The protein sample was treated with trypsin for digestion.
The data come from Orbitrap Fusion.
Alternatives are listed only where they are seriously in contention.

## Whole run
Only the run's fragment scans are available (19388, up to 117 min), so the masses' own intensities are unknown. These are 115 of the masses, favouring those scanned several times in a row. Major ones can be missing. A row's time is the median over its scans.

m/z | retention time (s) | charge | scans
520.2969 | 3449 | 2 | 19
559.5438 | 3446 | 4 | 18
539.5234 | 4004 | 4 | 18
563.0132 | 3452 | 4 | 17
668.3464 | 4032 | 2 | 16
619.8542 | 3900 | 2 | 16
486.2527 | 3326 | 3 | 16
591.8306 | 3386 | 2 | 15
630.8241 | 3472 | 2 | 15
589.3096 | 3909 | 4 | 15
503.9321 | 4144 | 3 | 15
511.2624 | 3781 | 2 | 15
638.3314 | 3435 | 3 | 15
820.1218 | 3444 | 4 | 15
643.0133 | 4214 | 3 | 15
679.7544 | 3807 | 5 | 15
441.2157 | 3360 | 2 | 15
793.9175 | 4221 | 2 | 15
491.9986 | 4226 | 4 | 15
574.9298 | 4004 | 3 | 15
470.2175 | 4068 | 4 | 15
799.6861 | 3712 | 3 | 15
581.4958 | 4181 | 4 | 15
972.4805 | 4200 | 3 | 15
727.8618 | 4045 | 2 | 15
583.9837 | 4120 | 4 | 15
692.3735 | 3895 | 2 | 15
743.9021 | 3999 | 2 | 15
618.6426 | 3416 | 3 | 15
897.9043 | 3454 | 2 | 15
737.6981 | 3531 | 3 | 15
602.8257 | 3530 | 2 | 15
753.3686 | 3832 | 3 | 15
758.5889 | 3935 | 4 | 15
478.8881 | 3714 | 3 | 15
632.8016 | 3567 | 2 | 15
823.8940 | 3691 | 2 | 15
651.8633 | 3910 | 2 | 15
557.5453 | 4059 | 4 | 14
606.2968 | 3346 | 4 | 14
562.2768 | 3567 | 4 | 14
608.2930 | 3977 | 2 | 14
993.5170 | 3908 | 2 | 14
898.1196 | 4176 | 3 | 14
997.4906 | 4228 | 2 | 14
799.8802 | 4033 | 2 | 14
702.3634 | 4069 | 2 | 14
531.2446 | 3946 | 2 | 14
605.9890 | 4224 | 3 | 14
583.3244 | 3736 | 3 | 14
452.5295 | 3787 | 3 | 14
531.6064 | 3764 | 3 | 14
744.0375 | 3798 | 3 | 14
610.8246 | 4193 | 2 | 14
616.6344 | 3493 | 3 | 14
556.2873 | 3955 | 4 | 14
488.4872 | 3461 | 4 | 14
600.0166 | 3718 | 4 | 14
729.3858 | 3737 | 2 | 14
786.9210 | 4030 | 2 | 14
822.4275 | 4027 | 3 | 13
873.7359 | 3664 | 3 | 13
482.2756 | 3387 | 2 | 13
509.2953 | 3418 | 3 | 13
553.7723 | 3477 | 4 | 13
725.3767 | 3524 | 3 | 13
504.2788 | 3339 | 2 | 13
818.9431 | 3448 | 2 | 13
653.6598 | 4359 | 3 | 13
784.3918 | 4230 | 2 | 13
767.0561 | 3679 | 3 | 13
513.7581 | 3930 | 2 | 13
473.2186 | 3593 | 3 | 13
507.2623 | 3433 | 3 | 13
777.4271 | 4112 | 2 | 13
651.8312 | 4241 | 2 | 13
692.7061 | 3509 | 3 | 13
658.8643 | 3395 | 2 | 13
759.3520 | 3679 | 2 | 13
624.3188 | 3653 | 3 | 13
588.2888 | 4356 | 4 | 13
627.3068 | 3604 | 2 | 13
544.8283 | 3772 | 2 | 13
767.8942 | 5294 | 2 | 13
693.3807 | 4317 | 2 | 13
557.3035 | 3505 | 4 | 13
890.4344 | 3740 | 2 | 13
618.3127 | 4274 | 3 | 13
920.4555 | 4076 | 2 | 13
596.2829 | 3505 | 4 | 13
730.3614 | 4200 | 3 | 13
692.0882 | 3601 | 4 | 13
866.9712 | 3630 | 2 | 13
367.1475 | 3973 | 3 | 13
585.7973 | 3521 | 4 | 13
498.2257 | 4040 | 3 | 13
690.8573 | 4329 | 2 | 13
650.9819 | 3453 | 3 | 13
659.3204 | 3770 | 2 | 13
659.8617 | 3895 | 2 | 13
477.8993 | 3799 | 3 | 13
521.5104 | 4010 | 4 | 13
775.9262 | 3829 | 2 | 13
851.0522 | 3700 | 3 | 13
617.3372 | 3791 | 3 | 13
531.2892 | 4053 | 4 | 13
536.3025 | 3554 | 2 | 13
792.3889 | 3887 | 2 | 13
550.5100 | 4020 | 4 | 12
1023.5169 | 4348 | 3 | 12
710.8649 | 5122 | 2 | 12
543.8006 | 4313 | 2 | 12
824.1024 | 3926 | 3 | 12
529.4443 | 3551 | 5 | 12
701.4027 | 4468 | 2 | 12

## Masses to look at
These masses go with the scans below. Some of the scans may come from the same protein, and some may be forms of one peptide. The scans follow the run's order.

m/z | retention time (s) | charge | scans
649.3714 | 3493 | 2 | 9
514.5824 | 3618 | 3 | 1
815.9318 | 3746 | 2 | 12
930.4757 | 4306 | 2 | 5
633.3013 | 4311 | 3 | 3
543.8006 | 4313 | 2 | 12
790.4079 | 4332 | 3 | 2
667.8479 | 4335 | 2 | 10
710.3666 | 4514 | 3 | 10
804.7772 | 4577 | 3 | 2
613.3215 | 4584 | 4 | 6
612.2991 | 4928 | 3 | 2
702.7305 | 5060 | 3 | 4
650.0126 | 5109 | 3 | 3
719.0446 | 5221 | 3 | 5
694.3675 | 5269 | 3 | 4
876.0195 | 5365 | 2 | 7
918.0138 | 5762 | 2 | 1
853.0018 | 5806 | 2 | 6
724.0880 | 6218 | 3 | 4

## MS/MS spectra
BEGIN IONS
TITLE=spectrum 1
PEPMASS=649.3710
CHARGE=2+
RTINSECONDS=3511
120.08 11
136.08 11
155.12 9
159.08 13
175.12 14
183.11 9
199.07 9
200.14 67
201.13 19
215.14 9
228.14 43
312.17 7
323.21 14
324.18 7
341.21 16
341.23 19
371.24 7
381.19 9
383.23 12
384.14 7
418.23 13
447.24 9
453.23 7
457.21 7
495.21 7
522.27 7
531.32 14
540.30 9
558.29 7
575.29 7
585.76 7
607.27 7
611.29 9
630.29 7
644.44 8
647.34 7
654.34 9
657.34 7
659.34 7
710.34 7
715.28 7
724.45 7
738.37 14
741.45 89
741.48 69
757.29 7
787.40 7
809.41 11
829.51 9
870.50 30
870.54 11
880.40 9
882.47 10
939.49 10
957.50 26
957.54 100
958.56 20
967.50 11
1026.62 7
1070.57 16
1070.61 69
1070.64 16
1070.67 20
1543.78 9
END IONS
Interpreted peaks: y1 +R (175.12) | y4 +ATA (418.23) | y5 +L (531.32) | y7 +PL (741.45) | y8 +E (870.50) | y9 +S (957.54) | y10 +L (1070.61) | b2 +NL (228.14) | b3 +L (341.21) | b6 +SEP (654.34) | b3-H2O (323.21) | a2 (200.14)
ID: NLLSEPLLATAR
Chance of being right: 0.99

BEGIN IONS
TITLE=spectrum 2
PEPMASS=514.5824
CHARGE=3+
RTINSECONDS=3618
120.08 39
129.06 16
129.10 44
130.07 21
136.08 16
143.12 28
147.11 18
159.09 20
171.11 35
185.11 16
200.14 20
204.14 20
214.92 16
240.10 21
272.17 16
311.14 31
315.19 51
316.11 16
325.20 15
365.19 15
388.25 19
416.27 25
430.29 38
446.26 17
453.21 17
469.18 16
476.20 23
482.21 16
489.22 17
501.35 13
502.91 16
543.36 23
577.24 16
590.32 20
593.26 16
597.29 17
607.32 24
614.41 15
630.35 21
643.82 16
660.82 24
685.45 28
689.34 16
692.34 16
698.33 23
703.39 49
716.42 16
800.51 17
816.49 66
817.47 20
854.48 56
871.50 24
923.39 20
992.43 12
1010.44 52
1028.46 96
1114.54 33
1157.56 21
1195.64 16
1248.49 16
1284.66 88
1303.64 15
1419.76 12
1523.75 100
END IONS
Interpreted peaks: y1 +K (147.11) | y2 +G (204.14) | y5 +LIE(+37.95) (597.29) | y10 (1114.54) | y11++ +V (607.32) | y12 +A (1284.66) | y1-H2O (129.10) | b2-H2O (240.10) | b3-H2O (311.14) | imm(Y) (136.08)
ID: EQAVYPVASLIEGK with a calcium ion in place of two protons (+37.947 Da); the site is not settled
Chance of being right: 0.25

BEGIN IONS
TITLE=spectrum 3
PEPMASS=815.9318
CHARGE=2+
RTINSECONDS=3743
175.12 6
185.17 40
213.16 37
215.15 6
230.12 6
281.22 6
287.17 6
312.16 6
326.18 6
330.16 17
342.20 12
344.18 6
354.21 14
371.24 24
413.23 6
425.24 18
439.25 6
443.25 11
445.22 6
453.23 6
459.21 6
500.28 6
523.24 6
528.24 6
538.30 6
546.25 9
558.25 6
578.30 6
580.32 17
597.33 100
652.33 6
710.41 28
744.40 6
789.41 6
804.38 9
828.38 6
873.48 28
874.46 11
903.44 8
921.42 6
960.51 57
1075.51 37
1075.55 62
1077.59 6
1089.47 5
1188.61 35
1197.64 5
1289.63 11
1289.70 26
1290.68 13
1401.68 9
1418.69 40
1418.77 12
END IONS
Interpreted peaks: none made
ID: unknown

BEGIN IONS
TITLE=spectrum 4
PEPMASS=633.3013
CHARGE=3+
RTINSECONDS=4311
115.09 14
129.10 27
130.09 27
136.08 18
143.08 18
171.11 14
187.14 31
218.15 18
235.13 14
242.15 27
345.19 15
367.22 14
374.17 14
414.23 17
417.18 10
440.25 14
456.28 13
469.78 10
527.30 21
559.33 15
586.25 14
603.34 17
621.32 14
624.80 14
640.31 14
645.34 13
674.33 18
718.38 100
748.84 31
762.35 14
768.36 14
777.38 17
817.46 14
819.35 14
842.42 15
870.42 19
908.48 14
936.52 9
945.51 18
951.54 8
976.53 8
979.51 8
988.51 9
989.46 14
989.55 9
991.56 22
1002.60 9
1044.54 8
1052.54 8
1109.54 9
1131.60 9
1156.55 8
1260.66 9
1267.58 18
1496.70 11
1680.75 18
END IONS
Interpreted peaks: y2 +AK (218.15) | y6 (640.31) | y15++ (777.38) | y17++ +SV (870.42) | b17 (1680.75) | y1-H2O (129.10) | y1-NH3 (130.09) | y15-H2O++ (768.36) | b5-H2O (440.25)
ID: GTSVLGLEDGLSEAEALAK, carrying a calcium ion in place of two protons (+37.947 Da) at an undetermined site
Chance of being right: 0.35

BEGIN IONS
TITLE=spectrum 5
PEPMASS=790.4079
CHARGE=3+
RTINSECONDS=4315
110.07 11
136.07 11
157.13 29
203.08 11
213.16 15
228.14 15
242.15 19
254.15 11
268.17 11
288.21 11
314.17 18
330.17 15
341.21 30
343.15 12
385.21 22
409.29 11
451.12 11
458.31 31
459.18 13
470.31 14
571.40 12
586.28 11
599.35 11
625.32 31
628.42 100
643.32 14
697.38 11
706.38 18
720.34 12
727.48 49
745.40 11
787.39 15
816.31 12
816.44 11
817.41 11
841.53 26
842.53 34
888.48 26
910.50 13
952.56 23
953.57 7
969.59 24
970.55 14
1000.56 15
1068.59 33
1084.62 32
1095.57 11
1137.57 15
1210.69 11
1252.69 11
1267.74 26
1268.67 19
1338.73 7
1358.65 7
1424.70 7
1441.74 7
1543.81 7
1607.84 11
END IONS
Interpreted peaks: y4 (458.31) | y5 +I (571.40) | y6 +G (628.42) | y7 +V (727.48) | y8 +N (841.53) | y9 +Q (969.59) | y10 +D (1084.62) | y14 (1441.74) | b3 +ALE (314.17) | b4 +A (385.21) | b6 +LT (599.35) | y9-NH3 (952.56) | y12-NH3 (1252.69) | y14-NH3 (1424.70) | b9-H2O (910.50) | a2 (157.13) | VL internal (213.16) | GIA internal (242.15) | LTN(+0.98) internal (330.17)
ID: ALEALTN(+0.98)LTGDNADQNVGIAVLR
Chance of being right: 0.85
Not ruled out: ALEALTNLTGDN(+0.98)ADQNVGIAVLR 0.05

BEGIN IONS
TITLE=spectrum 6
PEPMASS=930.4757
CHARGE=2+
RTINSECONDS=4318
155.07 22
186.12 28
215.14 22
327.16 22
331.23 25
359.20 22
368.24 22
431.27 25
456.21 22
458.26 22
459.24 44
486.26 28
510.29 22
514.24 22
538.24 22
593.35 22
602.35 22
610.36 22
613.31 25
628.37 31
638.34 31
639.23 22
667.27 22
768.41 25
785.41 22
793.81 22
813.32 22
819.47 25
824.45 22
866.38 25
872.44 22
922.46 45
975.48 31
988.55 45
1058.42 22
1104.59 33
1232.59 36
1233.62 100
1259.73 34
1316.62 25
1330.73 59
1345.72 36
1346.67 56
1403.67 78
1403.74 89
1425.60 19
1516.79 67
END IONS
Interpreted peaks: y3 +LAK (331.23) | y6 +AEA (602.35) | y10 (988.55) | y12 +ED (1232.59) | b5 (458.26) | b7 +GL (628.37) | b9 +ED (872.44) | y10-NH3++ (486.26) | b7-H2O (610.36)
ID: GTSVLGLEDGLSEAEALAK
Chance of being right: 0.90

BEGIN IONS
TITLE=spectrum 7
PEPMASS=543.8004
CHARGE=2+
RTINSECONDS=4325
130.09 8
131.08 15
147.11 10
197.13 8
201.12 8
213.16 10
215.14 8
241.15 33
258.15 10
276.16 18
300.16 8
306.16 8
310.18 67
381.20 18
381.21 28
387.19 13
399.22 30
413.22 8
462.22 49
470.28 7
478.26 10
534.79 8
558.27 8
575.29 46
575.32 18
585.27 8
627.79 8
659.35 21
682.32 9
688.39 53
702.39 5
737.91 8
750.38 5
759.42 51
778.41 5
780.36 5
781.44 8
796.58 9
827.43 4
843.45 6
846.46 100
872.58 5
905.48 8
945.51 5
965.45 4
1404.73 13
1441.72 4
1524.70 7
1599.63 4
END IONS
Interpreted peaks: y1 +K (147.11) | y2 +E (276.16) | y3 +H (413.22) | y5 +KF (688.39) | y6 +A (759.42) | b2 +VL (213.16) | b4 +N(+0.98)A (399.22) | y2-H2O (258.15) | b3-H2O (310.18) | b4-H2O (381.21) | parent-H2O++ (534.79) | LN(+0.98)A internal (300.16)
ID: VLN(+0.98)AKFHEK
Chance of being right: 0.60
Not ruled out: VLNAKFHEK via the M+1 peak 0.20

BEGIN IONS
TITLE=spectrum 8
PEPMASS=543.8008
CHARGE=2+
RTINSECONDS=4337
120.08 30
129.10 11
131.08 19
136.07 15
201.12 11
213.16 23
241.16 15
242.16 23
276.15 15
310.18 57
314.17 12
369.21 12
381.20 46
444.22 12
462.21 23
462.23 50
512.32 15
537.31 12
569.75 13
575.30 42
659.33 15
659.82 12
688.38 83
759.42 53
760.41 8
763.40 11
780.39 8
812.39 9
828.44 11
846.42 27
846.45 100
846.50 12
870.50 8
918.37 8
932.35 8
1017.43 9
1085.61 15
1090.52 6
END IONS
Interpreted peaks: y2 +EK (276.15) | y5 +KFH (688.38) | y6 +A (759.42) | b2 +VL (213.16) | b3-NH3 (310.18) | parent (1085.61) | imm(F) (120.08)
ID: VLNAKFHEK via the M+1 peak
Chance of being right: 0.35
Not ruled out: VLN(+0.98)AKFHEK 0.20; GSRRTAPAVAT 0.10

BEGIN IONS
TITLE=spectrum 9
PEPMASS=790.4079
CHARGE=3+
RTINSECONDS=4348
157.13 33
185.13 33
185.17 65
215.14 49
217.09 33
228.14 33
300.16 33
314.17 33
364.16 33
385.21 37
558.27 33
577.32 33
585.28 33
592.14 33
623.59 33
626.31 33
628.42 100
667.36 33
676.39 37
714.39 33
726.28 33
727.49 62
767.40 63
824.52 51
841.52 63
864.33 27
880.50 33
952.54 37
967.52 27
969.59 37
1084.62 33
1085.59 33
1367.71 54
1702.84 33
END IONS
Interpreted peaks: y6 (628.42) | y7 +V (727.49) | y8 +N (841.52) | y9 +Q (969.59) | y10 +D (1084.62) | b2 +AL (185.13) | b3 +E (314.17) | b4 +A (385.21) | y8-NH3 (824.52) | y13-NH3 (1367.71) | b10-H2O (967.52)
ID: ALEALTN(+0.98)LTGDNADQNVGIAVLR
Chance of being right: 0.50
Not ruled out: ALEALTNLTGDN(+0.98)ADQNVGIAVLR 0.40

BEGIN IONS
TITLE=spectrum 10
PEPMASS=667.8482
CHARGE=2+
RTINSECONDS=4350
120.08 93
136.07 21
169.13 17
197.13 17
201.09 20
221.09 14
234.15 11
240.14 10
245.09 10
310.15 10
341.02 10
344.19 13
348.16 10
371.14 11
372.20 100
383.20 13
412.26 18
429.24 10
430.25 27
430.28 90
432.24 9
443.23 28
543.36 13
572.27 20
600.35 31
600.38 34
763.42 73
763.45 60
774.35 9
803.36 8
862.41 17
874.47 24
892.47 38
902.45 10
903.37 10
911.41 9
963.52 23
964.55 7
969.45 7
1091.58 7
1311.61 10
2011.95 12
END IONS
Interpreted peaks: y2 +SK (234.15) | y5 +LPV (543.36) | y6 +G (600.38) | y7 +Y (763.42) | y8 +E (892.47) | y9 +A (963.52) | b3 +(-17.03)-QLF (372.20) | b4 +A (443.23) | b5 +E (572.27) | y4-H2O (412.26) | y8-H2O (874.47) | b7-H2O (774.35) | a2 (197.13) | a3 (344.19) | AE internal (201.09) | YG internal (221.09) | FAE internal (348.16) | imm(F) (120.08) | imm(Y) (136.07)
ID: (-17.03)-QLFAEYGLPVSK
Chance of being right: 0.99

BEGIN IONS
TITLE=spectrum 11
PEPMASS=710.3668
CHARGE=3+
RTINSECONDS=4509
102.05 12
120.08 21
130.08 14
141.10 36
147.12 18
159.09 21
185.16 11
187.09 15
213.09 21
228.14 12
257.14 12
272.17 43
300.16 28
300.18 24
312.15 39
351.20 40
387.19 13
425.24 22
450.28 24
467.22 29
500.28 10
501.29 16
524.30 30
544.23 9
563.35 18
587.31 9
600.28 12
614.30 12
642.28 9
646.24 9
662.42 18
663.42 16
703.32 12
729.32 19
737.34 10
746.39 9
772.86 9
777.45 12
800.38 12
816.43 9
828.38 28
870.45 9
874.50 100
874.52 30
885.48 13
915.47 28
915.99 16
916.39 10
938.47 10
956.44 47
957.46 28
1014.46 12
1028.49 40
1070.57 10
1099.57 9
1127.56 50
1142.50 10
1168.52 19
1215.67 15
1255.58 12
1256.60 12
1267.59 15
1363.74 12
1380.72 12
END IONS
Interpreted peaks: y3 +FGK (351.20) | y4 +V (450.28) | y5 +I (563.35) | y6 +V (662.42) | y7 +D (777.45) | y8 +P (874.50) | y12 (1363.74) | y16++ (915.47) | b8 (1028.49) | b9 +V (1127.56) | a2 (272.17) | PDV internal (312.15) | PDVI internal (425.24) | imm(E) (102.05) | imm(F) (120.08) | imm(W) (159.09)
ID: LWSIEHFDVQPDVIVFGK
Chance of being right: 0.99

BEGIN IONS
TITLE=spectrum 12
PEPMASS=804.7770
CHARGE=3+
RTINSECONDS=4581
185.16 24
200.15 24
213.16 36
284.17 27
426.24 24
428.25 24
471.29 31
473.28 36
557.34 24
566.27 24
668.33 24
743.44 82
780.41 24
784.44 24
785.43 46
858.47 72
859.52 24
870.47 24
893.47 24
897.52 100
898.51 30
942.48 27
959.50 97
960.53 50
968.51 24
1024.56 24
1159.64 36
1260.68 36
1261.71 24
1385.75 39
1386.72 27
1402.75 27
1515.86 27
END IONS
Interpreted peaks: y7 (743.44) | y8 +D (858.47) | y9 +T (959.50) | y11 +SL (1159.64) | y12 +T (1260.68) | y14 +AA (1402.75) | y15 +I (1515.86) | b2 +VL (213.16) | b9 (897.52) | y9-NH3 (942.48) | y14-NH3 (1385.75)
ID: VLAESGLNIIAATSLTDAAQQVVK
Chance of being right: 0.90

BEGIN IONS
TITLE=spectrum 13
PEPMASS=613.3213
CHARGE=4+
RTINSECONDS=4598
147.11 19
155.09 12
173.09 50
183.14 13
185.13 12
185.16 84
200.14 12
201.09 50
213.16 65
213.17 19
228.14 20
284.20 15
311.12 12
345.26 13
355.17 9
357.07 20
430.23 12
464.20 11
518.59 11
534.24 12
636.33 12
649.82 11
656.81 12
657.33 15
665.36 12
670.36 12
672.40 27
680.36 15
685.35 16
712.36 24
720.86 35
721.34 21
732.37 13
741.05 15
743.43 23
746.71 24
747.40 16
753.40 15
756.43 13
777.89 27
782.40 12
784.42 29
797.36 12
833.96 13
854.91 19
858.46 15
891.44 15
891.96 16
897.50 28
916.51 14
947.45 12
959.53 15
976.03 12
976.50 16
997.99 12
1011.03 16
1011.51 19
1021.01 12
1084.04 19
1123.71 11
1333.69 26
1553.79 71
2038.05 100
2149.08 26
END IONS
Interpreted peaks: none made
ID: unidentified

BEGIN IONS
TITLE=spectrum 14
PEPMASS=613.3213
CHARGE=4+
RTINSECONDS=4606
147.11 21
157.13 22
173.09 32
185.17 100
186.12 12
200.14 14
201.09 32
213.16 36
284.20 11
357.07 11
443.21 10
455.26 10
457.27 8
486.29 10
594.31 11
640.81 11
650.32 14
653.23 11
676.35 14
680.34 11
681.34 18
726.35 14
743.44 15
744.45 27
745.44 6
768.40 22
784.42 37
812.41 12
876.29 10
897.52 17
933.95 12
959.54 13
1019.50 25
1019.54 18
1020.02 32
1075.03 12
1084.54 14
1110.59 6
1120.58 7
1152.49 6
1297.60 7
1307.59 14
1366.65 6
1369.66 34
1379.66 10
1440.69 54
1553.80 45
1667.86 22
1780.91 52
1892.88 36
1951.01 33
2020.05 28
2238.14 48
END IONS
Interpreted peaks: y1 +K (147.11) | y7 (743.44) | y13 (1369.66) | y14 +A (1440.69) | y15 +I (1553.80) | y17 +NI (1780.91) | y19 +GL (1951.01) | y20++ +S (1019.54) | y22 +AE (2238.14) | b2 +VL (213.16) | b3 +A (284.20) | b8 (784.42) | b9 +I (897.52) | y12-H2O++ (640.81) | y15-H2O++ (768.40) | y20-H2O (2020.05) | y21-H2O++ (1075.03) | a2 (185.17) | AT internal (173.09) | AE internal (201.09) | QQVV internal (455.26)
ID: VLAESGLNIIAATSLTDAAQQVVK + a potassium ion in place of a proton (+37.956 Da) (site open)
Chance of being right: 0.40

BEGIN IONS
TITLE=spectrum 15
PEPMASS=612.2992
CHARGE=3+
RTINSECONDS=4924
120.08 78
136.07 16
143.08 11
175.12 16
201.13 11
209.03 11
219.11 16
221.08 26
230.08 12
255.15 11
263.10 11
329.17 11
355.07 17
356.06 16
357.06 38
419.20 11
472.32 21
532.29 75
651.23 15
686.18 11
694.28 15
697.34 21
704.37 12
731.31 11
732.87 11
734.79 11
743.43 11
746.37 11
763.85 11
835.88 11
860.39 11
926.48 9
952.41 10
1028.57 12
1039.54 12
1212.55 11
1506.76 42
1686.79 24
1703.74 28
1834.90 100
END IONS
Interpreted peaks: y1 +R (175.12) | y4 +LLA (472.32) | y7 +AEA (743.43) | y13++ (697.34) | y14 +I (1506.76) | b2 +DN (230.08) | b6 (694.28) | parent (1834.90)
ID: DNVIVDLGNNAEALLAR + a calcium ion in place of two protons (+37.947 Da) (site open)
Chance of being right: 0.40

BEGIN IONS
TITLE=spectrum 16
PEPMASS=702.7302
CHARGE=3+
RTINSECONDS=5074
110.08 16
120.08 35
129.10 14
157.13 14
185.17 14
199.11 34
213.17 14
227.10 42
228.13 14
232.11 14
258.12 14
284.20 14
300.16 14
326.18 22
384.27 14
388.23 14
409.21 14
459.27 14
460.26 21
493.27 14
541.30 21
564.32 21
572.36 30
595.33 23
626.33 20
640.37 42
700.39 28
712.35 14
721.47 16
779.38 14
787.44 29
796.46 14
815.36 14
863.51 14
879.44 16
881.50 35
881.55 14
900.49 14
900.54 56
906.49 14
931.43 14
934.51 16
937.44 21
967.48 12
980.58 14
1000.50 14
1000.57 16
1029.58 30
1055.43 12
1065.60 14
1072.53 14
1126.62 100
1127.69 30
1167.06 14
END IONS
Interpreted peaks: y3 +NVR (388.23) | y4 +A (459.27) | y5 +I (572.36) | y7 +SQ (787.44) | y8 +L (900.54) | y9 +E (1029.58) | y10 +P (1126.62) | b6 (640.37) | b9 +IAG (881.50) | b10 +V (980.58) | b9-H2O (863.51) | a2 (129.10) | AGV internal (228.13)
ID: VGIEQLIAGVPELSQIANVR
Chance of being right: 0.90

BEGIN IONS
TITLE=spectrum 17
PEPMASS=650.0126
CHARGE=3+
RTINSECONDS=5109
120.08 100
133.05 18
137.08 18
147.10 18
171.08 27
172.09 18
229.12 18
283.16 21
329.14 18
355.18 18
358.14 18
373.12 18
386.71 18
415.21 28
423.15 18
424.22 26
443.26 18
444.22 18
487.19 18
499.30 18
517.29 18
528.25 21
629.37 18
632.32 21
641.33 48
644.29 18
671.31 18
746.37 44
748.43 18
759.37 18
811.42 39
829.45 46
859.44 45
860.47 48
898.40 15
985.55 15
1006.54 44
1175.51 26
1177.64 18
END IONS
Interpreted peaks: y4 (517.29) | y5 +D (632.32) | y6 +N (746.37) | y7 +L (859.44) | y8 +F (1006.54) | b9 (829.45) | b2-H2O (171.08) | b6-H2O (528.25) | b7-H2O (641.33) | b9-H2O (811.42) | NDQ internal (358.14) | imm(F) (120.08)
ID: TSAAQSLIGLFLNDQELK
Chance of being right: 0.90

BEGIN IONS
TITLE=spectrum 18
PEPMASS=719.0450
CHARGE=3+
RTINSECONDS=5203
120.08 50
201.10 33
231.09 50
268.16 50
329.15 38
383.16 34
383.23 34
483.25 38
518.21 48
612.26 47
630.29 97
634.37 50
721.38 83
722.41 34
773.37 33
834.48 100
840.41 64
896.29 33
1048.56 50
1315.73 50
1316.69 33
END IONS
Interpreted peaks: y5 (634.37) | y7 +LS (834.48) | y9 +DV (1048.56) | y12 +PVA (1315.73) | b2 +TE (231.09) | b6 (630.29) | b8 +PL (840.41) | b6-H2O (612.26) | PVA internal (268.16) | imm(F) (120.08)
ID: TEAEAQPLPVADVLSFLQAR
Chance of being right: 0.90

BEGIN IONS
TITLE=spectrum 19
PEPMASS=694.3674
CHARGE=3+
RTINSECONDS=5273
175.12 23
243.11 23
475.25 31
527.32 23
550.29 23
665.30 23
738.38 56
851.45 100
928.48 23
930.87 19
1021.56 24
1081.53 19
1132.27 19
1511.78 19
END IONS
Interpreted peaks: y1 +R (175.12) | y4 +IFD (550.29) | y6 +TS (738.38) | y7 +L (851.45) | y9 +GI (1021.56) | b2 +NQ (243.11)
ID: NQFLTLTNGAGILTSIFDR
Chance of being right: 0.90

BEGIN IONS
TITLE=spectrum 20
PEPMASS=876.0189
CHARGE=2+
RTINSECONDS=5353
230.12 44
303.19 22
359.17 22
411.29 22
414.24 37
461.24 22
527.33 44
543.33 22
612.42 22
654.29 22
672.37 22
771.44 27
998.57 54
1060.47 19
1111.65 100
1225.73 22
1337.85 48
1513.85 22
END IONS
Interpreted peaks: y5 (543.33) | y6 +E (672.37) | y7 +V (771.44) | y9 +NL (998.57) | y10 +L (1111.65) | y12 +LI (1337.85) | b4 (414.24) | b5 +L (527.33) | TQ internal (230.12)
ID: AITQLILNLVEGTPIR
Chance of being right: 0.90

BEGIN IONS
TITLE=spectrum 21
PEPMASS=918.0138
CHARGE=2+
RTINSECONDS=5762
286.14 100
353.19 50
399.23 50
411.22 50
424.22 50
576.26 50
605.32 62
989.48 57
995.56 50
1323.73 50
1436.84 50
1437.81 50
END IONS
Interpreted peaks: y8 (995.56) | y11 +SQL (1323.73) | y12 +L (1436.84) | b3 +LGD (286.14) | b4 +I (399.23)
ID: LGDILSQLYIVSC(+71.04)VLK
Chance of being right: 0.35

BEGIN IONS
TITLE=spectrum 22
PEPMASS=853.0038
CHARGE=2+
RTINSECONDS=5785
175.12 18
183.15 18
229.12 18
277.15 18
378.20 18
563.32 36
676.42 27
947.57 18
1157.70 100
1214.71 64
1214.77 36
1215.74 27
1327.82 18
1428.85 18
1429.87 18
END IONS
Interpreted peaks: y1 +R (175.12) | y5 (563.32) | y6 +L (676.42) | y9 +ATV (947.57) | y11 +PI (1157.70) | y12 +G (1214.71) | y13 +L (1327.82) | y14 +T (1428.85) | b2 +YI (277.15) | b3 +T (378.20)
ID: YITLGPIATVLGLAFR
Chance of being right: 0.90

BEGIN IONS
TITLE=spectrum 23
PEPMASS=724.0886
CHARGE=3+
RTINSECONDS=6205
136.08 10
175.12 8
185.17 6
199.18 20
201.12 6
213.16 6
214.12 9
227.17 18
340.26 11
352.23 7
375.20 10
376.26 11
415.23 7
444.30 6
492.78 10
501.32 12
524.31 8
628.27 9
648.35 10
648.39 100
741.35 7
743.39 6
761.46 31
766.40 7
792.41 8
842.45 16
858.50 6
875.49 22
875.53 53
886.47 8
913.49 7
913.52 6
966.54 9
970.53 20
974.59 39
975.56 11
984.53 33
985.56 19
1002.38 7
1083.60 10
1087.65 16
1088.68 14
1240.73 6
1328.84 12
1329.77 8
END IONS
Interpreted peaks: y1 +R (175.12) | y4 +GIV (444.30) | y5 +G (501.32) | y6 +F (648.39) | y7 +I (761.46) | y9 +VN (974.59) | y10 +L (1087.65) | b2 +II (227.17) | b3 +L (340.26) | b7 (743.39) | b8 +V (842.45) | b9 +A (913.49) | b10 +A (984.53) | b11 +V (1083.60) | y8-NH3 (858.50) | y12-NH3 (1240.73) | b5-H2O (524.31) | b10-H2O (966.54) | a2 (199.18) | VL internal (213.16) | NIF internal (375.20)
ID: IILSDSNVAAVLVNIFGGIVR
Chance of being right: 0.99

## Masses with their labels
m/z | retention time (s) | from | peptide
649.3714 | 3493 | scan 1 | NLLSEPLLATAR
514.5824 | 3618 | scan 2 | EQAVYPVASLIEGK, carrying a calcium ion in place of two protons (+37.947 Da) at an undetermined site (only a guess)
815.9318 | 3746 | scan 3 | not assigned
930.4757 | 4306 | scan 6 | GTSVLGLEDGLSEAEALAK
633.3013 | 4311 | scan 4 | GTSVLGLEDGLSEAEALAK and a calcium ion in place of two protons (+37.947 Da), position not fixed by the fragments (only a guess)
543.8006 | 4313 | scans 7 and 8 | VLN(+0.98)AKFHEK (uncertain)
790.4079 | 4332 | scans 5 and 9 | ALEALTN(+0.98)LTGDNADQNVGIAVLR
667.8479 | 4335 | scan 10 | (-17.03)-QLFAEYGLPVSK
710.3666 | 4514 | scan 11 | LWSIEHFDVQPDVIVFGK
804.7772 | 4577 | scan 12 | VLAESGLNIIAATSLTDAAQQVVK
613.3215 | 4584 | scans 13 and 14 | VLAESGLNIIAATSLTDAAQQVVK with a potassium ion in place of a proton (+37.956 Da); the site is not settled (only a guess)
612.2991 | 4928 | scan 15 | DNVIVDLGNNAEALLAR with a calcium ion in place of two protons (+37.947 Da) (unlocalised) (only a guess)
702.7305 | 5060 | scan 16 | VGIEQLIAGVPELSQIANVR
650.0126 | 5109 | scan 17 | TSAAQSLIGLFLNDQELK
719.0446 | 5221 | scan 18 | TEAEAQPLPVADVLSFLQAR
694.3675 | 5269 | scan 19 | NQFLTLTNGAGILTSIFDR
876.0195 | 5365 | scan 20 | AITQLILNLVEGTPIR
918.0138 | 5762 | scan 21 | LGDILSQLYIVSC(+71.04)VLK (only a guess)
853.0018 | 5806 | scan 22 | YITLGPIATVLGLAFR
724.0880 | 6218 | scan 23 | IILSDSNVAAVLVNIFGGIVR